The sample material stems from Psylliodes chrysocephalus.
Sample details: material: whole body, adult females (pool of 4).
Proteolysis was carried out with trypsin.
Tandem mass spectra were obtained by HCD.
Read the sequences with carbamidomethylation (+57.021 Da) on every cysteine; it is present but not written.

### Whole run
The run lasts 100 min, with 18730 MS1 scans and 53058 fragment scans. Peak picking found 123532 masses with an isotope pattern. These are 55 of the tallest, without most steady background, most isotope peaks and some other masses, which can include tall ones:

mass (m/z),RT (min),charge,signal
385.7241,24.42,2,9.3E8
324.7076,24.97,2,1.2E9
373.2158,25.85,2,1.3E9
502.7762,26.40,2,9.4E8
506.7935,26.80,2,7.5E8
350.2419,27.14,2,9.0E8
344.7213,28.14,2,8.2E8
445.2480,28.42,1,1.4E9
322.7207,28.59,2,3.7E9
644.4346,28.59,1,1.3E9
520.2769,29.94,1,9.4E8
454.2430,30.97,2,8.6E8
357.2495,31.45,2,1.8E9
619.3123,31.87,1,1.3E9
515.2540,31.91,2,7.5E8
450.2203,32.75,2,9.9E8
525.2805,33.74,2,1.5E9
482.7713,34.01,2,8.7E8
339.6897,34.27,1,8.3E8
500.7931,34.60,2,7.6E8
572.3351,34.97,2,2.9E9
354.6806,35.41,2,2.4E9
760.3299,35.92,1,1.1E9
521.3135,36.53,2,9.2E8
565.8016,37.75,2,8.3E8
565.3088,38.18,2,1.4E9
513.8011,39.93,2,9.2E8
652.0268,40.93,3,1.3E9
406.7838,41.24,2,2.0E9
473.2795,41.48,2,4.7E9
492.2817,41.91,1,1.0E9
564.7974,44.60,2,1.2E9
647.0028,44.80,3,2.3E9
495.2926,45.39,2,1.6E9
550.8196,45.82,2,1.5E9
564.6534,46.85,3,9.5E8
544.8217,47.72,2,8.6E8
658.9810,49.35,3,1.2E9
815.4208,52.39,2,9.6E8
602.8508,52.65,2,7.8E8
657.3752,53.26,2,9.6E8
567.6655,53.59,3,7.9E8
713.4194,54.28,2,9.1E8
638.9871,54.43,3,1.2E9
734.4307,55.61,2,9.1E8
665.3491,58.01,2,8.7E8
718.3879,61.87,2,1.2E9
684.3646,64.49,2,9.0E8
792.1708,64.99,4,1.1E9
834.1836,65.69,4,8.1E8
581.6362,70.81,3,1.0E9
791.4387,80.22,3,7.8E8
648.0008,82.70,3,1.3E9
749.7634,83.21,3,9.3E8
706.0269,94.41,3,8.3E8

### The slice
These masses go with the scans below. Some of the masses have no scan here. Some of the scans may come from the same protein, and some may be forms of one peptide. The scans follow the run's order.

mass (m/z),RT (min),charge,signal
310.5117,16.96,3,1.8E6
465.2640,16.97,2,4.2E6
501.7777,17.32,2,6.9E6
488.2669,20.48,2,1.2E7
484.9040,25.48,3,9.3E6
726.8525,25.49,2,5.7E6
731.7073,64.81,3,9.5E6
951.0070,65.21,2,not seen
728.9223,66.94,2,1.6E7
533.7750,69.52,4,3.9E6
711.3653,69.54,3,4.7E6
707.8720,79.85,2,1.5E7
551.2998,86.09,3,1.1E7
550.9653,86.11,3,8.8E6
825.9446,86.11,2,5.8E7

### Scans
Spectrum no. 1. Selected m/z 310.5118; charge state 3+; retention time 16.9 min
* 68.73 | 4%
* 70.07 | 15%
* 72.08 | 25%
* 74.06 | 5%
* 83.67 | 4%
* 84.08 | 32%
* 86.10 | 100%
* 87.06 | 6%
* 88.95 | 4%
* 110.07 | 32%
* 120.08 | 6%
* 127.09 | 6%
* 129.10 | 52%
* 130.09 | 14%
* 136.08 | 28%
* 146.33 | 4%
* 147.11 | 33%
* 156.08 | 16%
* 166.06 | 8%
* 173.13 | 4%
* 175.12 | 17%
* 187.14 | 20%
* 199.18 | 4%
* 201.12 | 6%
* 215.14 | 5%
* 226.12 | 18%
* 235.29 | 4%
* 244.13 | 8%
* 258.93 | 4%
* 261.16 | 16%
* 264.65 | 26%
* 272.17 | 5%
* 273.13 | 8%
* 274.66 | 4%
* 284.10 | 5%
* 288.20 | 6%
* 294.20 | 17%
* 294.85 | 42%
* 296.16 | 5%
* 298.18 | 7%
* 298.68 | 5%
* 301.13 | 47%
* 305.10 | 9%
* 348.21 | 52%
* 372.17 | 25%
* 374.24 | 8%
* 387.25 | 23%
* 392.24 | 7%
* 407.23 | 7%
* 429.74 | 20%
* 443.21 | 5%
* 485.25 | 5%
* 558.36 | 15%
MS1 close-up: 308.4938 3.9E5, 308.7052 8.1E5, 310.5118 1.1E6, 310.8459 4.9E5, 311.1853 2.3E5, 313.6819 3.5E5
Top candidate: AYHALLNK
How sure: 0.99
Interpreted peaks:
y1^2	74.06
K-17 immonium	84.08
L/I immonium	86.10
N immonium	87.06
H immonium	110.07
y1-18	129.10
y1-17	130.09
Y immonium	136.08
y1	147.11
y2-17	244.13
y2	261.16
int YH-28	273.13
int YH	301.13
y6^2	348.21
b3	372.17
y3	374.24
y7^2	429.74
b4	443.21
int YHAL	485.25
y5	558.36

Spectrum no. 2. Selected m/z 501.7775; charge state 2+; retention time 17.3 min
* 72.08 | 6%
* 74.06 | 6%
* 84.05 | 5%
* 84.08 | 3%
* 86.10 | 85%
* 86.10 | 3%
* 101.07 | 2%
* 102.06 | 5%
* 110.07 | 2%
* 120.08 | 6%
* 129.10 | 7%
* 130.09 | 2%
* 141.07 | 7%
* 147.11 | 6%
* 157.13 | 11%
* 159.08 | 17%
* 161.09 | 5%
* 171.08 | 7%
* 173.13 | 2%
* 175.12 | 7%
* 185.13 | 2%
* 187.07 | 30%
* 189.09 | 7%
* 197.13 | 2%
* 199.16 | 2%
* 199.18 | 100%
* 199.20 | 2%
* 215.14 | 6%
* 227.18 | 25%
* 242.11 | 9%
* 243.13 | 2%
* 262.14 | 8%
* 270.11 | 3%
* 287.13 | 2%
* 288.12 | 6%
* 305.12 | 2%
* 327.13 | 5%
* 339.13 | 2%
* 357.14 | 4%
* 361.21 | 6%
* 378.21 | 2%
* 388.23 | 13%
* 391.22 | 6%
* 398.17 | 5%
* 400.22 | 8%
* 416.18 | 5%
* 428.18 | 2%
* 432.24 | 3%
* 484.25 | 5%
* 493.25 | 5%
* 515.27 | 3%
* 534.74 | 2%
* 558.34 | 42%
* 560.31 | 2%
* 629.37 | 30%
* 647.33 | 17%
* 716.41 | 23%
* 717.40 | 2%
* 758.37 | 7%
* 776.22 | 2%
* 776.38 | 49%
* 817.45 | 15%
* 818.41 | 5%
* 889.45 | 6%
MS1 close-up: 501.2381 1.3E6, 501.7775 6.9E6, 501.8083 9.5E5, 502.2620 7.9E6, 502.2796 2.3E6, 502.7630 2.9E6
Top candidate: LIESQAVDK
How sure: 0.99
Interpreted peaks:
V immonium	72.08
E-18 immonium	84.05
K-17 immonium	84.08
L/I immonium	86.10
Q immonium	101.07
E immonium	102.06
y1-18	129.10
y1-17	130.09
y1	147.11
a2	199.18
int IE-28	215.14
b2	227.18
int IE	243.13
y2	262.14
int SQA	287.13
y3	361.21
int ESQA	416.18
y4	432.24
y5	560.31
y6	647.33
y7-18	758.37
y7	776.38
y8	889.45

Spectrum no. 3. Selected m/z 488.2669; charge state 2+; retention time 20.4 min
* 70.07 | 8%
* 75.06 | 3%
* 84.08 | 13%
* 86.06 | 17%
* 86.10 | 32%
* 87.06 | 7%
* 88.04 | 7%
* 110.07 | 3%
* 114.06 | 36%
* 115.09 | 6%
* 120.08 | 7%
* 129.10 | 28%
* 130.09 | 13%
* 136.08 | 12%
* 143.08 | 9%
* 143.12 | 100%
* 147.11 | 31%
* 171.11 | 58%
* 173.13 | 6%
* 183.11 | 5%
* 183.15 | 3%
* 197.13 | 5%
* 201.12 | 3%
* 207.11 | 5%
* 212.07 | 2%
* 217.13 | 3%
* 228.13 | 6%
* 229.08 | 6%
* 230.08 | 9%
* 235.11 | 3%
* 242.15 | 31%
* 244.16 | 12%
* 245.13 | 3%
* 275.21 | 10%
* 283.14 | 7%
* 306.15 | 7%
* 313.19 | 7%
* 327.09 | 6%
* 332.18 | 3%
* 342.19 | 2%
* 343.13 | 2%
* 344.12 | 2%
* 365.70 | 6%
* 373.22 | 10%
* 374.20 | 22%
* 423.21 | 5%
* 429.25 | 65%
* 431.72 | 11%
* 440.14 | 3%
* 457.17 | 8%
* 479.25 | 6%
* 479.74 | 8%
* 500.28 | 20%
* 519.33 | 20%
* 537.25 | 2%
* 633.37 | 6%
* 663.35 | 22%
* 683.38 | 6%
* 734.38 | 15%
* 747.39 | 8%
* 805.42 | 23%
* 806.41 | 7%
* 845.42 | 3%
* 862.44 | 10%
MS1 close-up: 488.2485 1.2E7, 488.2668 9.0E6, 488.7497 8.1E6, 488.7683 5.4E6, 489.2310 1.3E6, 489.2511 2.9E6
Top candidate: GIAAYAPGQK
How sure: 0.98
Interpreted peaks:
P immonium	70.07
K-17 immonium	84.08
L/I immonium	86.10
int AA-28	115.09
y1-18	129.10
y1-17	130.09
Y immonium	136.08
int AA	143.08
a2	143.12
y1	147.11
b2	171.11
int AY-28	207.11
int AY	235.11
b3	242.15
int PGQ	283.14
int AAY	306.15
b4	313.19
y6^2	332.18
y4	429.25
y5	500.28
y6	663.35
y7	734.38
y8	805.42

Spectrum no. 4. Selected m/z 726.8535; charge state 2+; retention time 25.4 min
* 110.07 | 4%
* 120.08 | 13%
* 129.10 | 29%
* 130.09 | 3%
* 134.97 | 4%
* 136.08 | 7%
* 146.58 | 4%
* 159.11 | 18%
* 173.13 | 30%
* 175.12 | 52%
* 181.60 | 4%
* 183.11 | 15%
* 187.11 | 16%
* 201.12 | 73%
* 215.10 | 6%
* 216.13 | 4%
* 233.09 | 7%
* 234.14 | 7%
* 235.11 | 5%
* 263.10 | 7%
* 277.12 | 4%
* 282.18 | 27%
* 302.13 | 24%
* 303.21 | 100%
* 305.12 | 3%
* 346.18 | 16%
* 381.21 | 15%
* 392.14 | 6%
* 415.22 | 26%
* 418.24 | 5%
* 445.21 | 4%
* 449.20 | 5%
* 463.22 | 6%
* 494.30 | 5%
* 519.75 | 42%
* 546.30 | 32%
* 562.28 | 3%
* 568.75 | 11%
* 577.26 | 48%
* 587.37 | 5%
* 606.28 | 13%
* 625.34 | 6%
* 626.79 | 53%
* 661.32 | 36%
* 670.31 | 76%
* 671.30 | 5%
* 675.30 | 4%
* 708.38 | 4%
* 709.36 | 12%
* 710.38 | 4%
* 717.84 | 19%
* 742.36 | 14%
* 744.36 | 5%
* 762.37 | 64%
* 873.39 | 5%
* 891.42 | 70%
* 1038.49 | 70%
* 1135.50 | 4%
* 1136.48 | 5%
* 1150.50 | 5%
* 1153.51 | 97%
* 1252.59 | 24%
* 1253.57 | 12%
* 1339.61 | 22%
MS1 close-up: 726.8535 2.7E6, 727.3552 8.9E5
Top candidate: ISVDFETDQDKR
How sure: 0.99
Interpreted peaks:
F immonium	120.08
int SV-28	159.11
a2	173.13
y1	175.12
b2-18	183.11
int SV	187.11
b2	201.12
int VD	215.10
int DF-28	235.11
int DF	263.10
int FE	277.12
b3-18	282.18
int SVD	302.13
y2	303.21
b4	415.22
y3	418.24
int SVDF	449.20
y8^2	519.75
y4	546.30
b5	562.28
y9-17^2	568.75
y9^2	577.26
y10^2	626.79
y5	661.32
y11^2	670.31
p-18^2	717.84
y6-18	744.36
y6	762.37
y7	891.42
y8	1038.49
y9-18	1135.50
y9-17	1136.48
b10	1150.50
y9	1153.51
y10	1252.59
y11	1339.61

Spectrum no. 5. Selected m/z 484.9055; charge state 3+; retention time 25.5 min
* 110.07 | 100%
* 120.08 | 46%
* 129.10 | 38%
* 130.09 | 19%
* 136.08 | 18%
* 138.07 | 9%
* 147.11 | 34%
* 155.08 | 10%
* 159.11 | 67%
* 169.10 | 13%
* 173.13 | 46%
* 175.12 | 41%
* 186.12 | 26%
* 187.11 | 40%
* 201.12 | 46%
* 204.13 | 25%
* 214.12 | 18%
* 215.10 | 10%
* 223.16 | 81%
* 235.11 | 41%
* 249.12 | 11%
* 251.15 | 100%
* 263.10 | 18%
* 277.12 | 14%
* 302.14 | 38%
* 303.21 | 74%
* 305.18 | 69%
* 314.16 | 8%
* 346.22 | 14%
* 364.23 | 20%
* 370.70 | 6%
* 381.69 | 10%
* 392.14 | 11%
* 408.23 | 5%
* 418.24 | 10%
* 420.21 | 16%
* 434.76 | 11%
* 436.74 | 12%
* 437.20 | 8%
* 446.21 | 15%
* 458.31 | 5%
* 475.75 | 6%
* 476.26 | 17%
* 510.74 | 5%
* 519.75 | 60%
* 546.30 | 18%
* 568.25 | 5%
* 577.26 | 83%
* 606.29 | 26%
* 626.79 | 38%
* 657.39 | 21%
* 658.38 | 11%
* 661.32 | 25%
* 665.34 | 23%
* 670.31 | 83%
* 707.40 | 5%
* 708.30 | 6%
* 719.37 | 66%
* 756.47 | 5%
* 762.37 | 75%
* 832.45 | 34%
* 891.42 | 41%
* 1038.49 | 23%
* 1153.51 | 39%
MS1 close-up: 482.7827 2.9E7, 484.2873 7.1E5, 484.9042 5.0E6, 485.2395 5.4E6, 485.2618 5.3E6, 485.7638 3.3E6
Same neutral mass as scan 4, at another charge and at about the same time. Shared peaks include that scan's y6, y7, y8, y8^2, y9, y9^2, y10^2 and y11^2.
Top candidate: ISVDFETDQDKR
How sure: 0.99
Interpreted peaks:
F immonium	120.08
int SV-28	159.11
int SV-18	169.10
a2	173.13
y1	175.12
int SV	187.11
b2	201.12
int VD	215.10
int DF-28	235.11
int FE-28	249.12
int DF	263.10
int FE	277.12
int SVD	302.14
y2	303.21
y6^2	381.69
int DFE	392.14
y3	418.24
y7^2	446.21
y8-18^2	510.74
y8^2	519.75
y4	546.30
y9-18^2	568.25
y9^2	577.26
y10^2	626.79
y11^2	670.31
y6	762.37
y7	891.42
y8	1038.49
y9	1153.51
Likely co-fragmented peptide: HLIWDTGK/2 at m/z 485.26, with y1 147.11, y2 204.13, b2 251.15, y3 305.18, b3 364.23, y4 420.21, y5 606.29, b5 665.34, y6 719.37, y7 832.45

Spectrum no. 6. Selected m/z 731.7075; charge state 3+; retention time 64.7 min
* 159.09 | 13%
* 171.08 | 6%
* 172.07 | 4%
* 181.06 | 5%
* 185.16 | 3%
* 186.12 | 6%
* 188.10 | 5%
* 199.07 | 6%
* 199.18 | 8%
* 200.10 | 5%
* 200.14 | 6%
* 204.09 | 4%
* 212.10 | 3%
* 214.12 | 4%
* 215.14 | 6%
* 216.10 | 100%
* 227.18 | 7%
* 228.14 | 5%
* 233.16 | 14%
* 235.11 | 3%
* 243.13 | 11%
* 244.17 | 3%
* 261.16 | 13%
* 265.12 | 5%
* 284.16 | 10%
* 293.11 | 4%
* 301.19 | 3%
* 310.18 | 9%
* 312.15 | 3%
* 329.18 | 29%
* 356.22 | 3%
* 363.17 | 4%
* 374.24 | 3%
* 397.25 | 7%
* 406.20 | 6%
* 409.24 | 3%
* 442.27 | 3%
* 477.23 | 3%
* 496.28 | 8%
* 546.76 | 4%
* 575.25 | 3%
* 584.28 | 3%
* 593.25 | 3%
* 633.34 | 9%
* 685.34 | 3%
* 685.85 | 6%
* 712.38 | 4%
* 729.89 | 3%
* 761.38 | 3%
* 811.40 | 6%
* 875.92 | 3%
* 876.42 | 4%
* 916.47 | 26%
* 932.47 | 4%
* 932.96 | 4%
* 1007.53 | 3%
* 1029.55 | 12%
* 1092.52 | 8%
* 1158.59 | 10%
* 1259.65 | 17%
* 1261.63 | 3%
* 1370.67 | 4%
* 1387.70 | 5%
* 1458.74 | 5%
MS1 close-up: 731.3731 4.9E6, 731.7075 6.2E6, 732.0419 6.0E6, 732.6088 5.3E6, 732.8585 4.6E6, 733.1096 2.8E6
Top candidate: TNILEYAQTEIWPHSVYK at M+1
How sure: 0.99
Interpreted peaks:
W immonium	159.09
a2	188.10
b2-17	199.07
int IL-28	199.18
int AQ	200.10
int NI-28	200.14
int LE-28	215.14
b2	216.10
int IL	227.18
int NI	228.14
int YA	235.11
int LE	243.13
int EY-28	265.12
int EY	293.11
a3	301.19
y2	310.18
b3-17	312.15
b3	329.18
int ILE	356.22
int YAQ	363.17
int LEY	406.20
y3	409.24
b4	442.27
int LEYA	477.23
y4	496.28
int PHSVY	584.28
y5	633.34
y11-18^2	685.34
y11-17^2	685.85
y6-18	712.38
y13^2	811.40
y14^2	875.92
y14^2 isotope	876.42
y7	916.47
y15^2	932.47
b16-18^2	932.96
y8	1029.55
y9	1158.59
y10	1259.65
y11-17	1370.67
y11	1387.70
y12	1458.74

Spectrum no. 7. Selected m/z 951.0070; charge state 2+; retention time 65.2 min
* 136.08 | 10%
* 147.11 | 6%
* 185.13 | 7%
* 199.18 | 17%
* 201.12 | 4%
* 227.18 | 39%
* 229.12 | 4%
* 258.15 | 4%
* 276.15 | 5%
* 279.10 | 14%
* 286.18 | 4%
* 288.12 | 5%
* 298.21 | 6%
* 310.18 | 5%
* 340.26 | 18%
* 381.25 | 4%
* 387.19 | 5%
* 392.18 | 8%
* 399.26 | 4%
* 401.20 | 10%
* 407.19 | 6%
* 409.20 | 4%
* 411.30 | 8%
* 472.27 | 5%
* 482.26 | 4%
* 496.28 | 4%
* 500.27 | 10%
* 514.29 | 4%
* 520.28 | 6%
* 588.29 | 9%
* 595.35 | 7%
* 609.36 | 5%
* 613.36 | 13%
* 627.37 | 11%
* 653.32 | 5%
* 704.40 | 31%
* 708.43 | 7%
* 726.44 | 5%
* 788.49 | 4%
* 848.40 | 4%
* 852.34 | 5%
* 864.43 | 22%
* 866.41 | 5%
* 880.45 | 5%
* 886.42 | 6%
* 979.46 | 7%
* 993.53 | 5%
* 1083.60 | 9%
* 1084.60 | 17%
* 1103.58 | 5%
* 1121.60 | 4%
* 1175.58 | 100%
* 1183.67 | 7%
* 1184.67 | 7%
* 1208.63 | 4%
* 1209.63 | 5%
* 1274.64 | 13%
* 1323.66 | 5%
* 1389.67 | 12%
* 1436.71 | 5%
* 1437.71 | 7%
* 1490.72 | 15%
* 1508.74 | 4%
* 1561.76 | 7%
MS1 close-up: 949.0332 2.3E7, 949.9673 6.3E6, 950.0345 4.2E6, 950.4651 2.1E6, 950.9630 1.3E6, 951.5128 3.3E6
Top candidate: LLLATDVPVDCPPSIYK
How sure: 0.99
Interpreted peaks:
Y immonium	136.08
y1	147.11
int LA	185.13
a2	199.18
int SI	201.12
b2	227.18
int LAT	286.18
int ATD	288.12
int LLA	298.21
y2	310.18
b3	340.26
int ATDV	387.19
int LLAT	399.26
int LATD	401.20
b4	411.30
y10^2	588.29
b6-18	609.36
b6	627.37
y6	704.40
b7-18	708.43
b7	726.44
y7	864.43
y8	979.46
y10	1175.58
y11	1274.64
y12	1389.67
y13	1490.72
y14	1561.76

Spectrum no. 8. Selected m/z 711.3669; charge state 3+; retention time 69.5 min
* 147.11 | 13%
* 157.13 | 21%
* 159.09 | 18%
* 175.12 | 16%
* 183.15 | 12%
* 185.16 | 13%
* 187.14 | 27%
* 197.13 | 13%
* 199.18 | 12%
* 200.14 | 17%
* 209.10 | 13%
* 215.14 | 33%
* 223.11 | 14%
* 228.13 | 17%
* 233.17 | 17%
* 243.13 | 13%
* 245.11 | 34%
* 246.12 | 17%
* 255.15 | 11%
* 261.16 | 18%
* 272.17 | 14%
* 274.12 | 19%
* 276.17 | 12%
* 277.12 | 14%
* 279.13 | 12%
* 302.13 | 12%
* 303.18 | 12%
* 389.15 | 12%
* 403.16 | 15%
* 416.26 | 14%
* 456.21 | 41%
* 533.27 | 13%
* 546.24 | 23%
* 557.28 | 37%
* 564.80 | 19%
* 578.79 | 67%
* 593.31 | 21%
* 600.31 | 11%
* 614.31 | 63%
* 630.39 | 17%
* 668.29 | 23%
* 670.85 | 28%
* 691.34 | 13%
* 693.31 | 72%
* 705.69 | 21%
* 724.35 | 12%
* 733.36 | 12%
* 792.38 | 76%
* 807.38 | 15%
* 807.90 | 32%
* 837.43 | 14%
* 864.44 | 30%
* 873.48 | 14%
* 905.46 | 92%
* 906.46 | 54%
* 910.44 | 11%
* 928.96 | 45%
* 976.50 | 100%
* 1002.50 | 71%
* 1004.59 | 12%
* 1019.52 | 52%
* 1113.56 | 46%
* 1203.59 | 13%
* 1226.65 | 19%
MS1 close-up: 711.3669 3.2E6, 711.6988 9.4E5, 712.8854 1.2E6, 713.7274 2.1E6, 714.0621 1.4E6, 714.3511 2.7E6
Top candidate: KFEICEVLHALVFNCPR
How sure: 0.99
Interpreted peaks:
y1	175.12
int HA	209.10
int EI-28	215.14
int EI	243.13
y2-17	255.15
y2	272.17
int IC	274.12
b2	276.17
int FE	277.12
int CEV	389.15
int EIC	403.16
y4	546.24
y9^2	557.28
b9^2	578.79
b10^2	614.31
b11^2	670.85
y5	693.31
p-17^3	705.69
y6	792.38
b6	807.38
y13^2	807.90
y14^2	864.44
y7	905.46
y15^2	928.96
y8	976.50
y16^2	1002.50
b8	1019.52
y9	1113.56
y10	1226.65

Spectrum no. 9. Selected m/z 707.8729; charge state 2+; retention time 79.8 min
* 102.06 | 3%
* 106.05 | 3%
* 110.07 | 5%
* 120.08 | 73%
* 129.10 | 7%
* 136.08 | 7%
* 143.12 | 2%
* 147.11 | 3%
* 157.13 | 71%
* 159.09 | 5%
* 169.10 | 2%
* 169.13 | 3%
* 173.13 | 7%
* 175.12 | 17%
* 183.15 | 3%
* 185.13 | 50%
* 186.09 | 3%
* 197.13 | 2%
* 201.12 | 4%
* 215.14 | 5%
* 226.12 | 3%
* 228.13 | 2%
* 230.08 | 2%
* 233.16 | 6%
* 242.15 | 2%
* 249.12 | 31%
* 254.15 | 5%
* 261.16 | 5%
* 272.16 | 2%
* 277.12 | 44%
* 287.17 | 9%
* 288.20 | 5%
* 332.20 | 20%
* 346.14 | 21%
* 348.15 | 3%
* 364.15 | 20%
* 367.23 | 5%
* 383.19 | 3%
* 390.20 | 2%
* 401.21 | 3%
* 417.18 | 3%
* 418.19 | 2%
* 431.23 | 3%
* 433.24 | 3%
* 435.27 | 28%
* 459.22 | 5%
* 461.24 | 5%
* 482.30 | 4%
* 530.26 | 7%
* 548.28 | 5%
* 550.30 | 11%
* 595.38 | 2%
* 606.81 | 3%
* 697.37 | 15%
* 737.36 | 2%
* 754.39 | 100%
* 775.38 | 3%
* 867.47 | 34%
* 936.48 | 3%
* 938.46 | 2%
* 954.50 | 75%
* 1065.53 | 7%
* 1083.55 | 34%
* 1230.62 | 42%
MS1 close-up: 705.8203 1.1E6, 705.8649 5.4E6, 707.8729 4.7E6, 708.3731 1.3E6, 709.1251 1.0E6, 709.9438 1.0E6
Top candidate: AIFESIGFDFLR
How sure: 0.99
Interpreted peaks:
E immonium	102.06
F immonium	120.08
a2	157.13
int SI-28	173.13
y1	175.12
b2	185.13
int SI	201.12
int IF-28	233.16
int FE-28	249.12
int IF	261.16
int FE	277.12
y2	288.20
b3	332.20
int FES-18	346.14
int FES	364.15
int IFE	390.20
a4	433.24
y3	435.27
b4	461.24
b5-18	530.26
y4	550.30
y10-18^2	606.81
y5	697.37
y6-17	737.36
y6	754.39
y7	867.47
y8	954.50
y9-18	1065.53
y9	1083.55
y10	1230.62

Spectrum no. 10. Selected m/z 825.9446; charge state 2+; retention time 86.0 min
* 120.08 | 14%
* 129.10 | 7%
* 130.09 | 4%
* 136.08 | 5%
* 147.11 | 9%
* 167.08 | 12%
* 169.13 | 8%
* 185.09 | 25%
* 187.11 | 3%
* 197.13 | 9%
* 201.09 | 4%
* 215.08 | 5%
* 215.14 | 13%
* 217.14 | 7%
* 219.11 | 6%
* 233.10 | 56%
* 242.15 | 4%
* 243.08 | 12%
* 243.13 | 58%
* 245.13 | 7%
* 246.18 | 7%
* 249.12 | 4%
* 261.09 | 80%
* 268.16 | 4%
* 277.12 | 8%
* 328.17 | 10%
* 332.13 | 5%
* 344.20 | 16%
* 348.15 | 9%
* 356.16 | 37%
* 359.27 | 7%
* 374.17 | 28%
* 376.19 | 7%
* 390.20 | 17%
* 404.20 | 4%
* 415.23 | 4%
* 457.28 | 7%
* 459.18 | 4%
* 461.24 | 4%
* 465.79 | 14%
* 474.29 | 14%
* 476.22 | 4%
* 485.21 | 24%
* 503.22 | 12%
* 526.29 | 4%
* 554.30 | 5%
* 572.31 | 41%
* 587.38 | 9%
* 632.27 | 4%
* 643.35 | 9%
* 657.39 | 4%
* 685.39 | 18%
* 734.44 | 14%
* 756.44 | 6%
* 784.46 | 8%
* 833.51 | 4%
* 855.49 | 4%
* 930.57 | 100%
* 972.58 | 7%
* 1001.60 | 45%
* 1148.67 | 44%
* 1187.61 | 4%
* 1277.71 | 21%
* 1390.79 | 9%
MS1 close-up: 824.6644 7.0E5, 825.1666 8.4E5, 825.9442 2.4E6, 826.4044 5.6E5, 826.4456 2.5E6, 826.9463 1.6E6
Top candidate: EMLEFAPVFLDIVK
How sure: 0.99
Interpreted peaks:
F immonium	120.08
y1-18	129.10
y1-17	130.09
y1	147.11
int PV-28	169.13
int PV	197.13
int LE-28	215.14
int ML-28	217.14
int FA	219.11
a2	233.10
b2-18	243.08
int LE	243.13
int ML	245.13
y2	246.18
int EF-28	249.12
b2	261.09
int APV	268.16
int EF	277.12
int PVF	344.20
int EFA	348.15
b3-18	356.16
y3	359.27
b3	374.17
int FLD	376.19
int LEF	390.20
int FAPV	415.23
int PVFL	457.28
int LEFA	461.24
y8^2	465.79
y4	474.29
b4-18	485.21
b4	503.22
int PVFLD	572.31
y5	587.38
b5-18	632.27
int PVFLDI	685.39
y6	734.44
y7	833.51
y8	930.57
y9	1001.60
y10	1148.67
y11	1277.71
y12	1390.79

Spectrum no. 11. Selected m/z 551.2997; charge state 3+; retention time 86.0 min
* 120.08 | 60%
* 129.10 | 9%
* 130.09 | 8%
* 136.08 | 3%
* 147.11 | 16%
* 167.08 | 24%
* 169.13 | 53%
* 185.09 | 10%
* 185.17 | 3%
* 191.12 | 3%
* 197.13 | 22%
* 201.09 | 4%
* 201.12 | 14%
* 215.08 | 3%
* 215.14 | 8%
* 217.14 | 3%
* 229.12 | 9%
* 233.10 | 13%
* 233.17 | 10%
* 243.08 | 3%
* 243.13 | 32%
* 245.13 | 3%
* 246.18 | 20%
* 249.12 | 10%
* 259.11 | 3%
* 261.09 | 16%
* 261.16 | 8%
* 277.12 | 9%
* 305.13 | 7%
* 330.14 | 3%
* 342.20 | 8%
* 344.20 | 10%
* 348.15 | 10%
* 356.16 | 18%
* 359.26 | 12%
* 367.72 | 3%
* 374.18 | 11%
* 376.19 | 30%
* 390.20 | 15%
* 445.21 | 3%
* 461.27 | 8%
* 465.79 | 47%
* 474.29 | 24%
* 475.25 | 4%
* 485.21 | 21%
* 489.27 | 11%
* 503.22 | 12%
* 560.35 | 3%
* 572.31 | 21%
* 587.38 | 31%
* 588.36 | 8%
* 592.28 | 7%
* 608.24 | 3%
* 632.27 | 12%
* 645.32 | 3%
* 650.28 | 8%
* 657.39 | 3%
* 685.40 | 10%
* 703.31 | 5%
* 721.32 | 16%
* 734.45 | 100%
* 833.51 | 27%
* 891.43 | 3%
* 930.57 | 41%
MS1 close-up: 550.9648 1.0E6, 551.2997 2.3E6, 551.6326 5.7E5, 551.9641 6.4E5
Top candidate: EMLEFAPVFLDIVK at M+1
How sure: 0.99
Interpreted peaks:
F immonium	120.08
y1-18	129.10
y1-17	130.09
y1	147.11
int PV-28	169.13
int PV	197.13
int LD-28	201.12
int LE-28	215.14
int ML-28	217.14
int LD	229.12
a2	233.10
int FL-28	233.17
b2-18	243.08
int LE	243.13
int ML	245.13
y2	246.18
int EF-28	249.12
int EF-18	259.11
b2	261.09
int FL	261.16
int EF	277.12
int EFA-18	330.14
int LDI	342.20
int PVF	344.20
int EFA	348.15
b3-18	356.16
y3	359.26
y6^2	367.72
b3	374.18
int FLD	376.19
int LEF	390.20
int EFAP	445.21
y8^2	465.79
y4	474.29
int VFLD	475.25
b4-18	485.21
int FLDI	489.27
b4	503.22
int PVFLD	572.31
y5	587.38
b5-18	632.27
b5	650.28
b6-18	703.31
b6	721.32
y6	734.45
y7	833.51
y8	930.57

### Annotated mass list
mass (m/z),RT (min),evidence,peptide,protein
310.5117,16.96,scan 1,AYHALLNK,Neurochondrin-like protein (A0A9P0GHT7)
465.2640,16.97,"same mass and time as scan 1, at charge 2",AYHALLNK,Neurochondrin-like protein (A0A9P0GHT7)
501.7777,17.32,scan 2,LIESQAVDK,Neurochondrin-like protein (A0A9P0GHT7)
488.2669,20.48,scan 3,GIAAYAPGQK,Neurochondrin-like protein (A0A9P0GHT7)
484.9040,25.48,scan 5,ISVDFETDQDKR,Neurochondrin-like protein (A0A9P0GHT7)
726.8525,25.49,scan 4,ISVDFETDQDKR,Neurochondrin-like protein (A0A9P0GHT7)
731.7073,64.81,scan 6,TNILEYAQTEIWPHSVYK at M+1,Neurochondrin-like protein (A0A9P0GHT7)
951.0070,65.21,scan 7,LLLATDVPVDCPPSIYK,Neurochondrin-like protein (A0A9P0GHT7)
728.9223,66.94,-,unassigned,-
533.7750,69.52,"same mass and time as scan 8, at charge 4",KFEICEVLHALVFNCPR,Neurochondrin-like protein (A0A9P0GHT7)
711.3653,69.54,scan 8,KFEICEVLHALVFNCPR,Neurochondrin-like protein (A0A9P0GHT7)
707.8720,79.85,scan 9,AIFESIGFDFLR,Neurochondrin-like protein (A0A9P0GHT7)
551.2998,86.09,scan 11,EMLEFAPVFLDIVK at M+1,Neurochondrin-like protein (A0A9P0GHT7)
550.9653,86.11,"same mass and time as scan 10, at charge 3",EMLEFAPVFLDIVK,Neurochondrin-like protein (A0A9P0GHT7)
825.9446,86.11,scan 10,EMLEFAPVFLDIVK,Neurochondrin-like protein (A0A9P0GHT7)

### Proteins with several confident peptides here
- Scans 1, 2, 3, 4, 5, 6, 7, 8, 9, 10 and 11: 9 peptides of Neurochondrin-like protein (PSYICH_LOCUS10951, A0A9P0GHT7). These scans cover residues 47-58, 60-76, 97-110, 133-142, 144-152 and 189-243 of its 730 residues.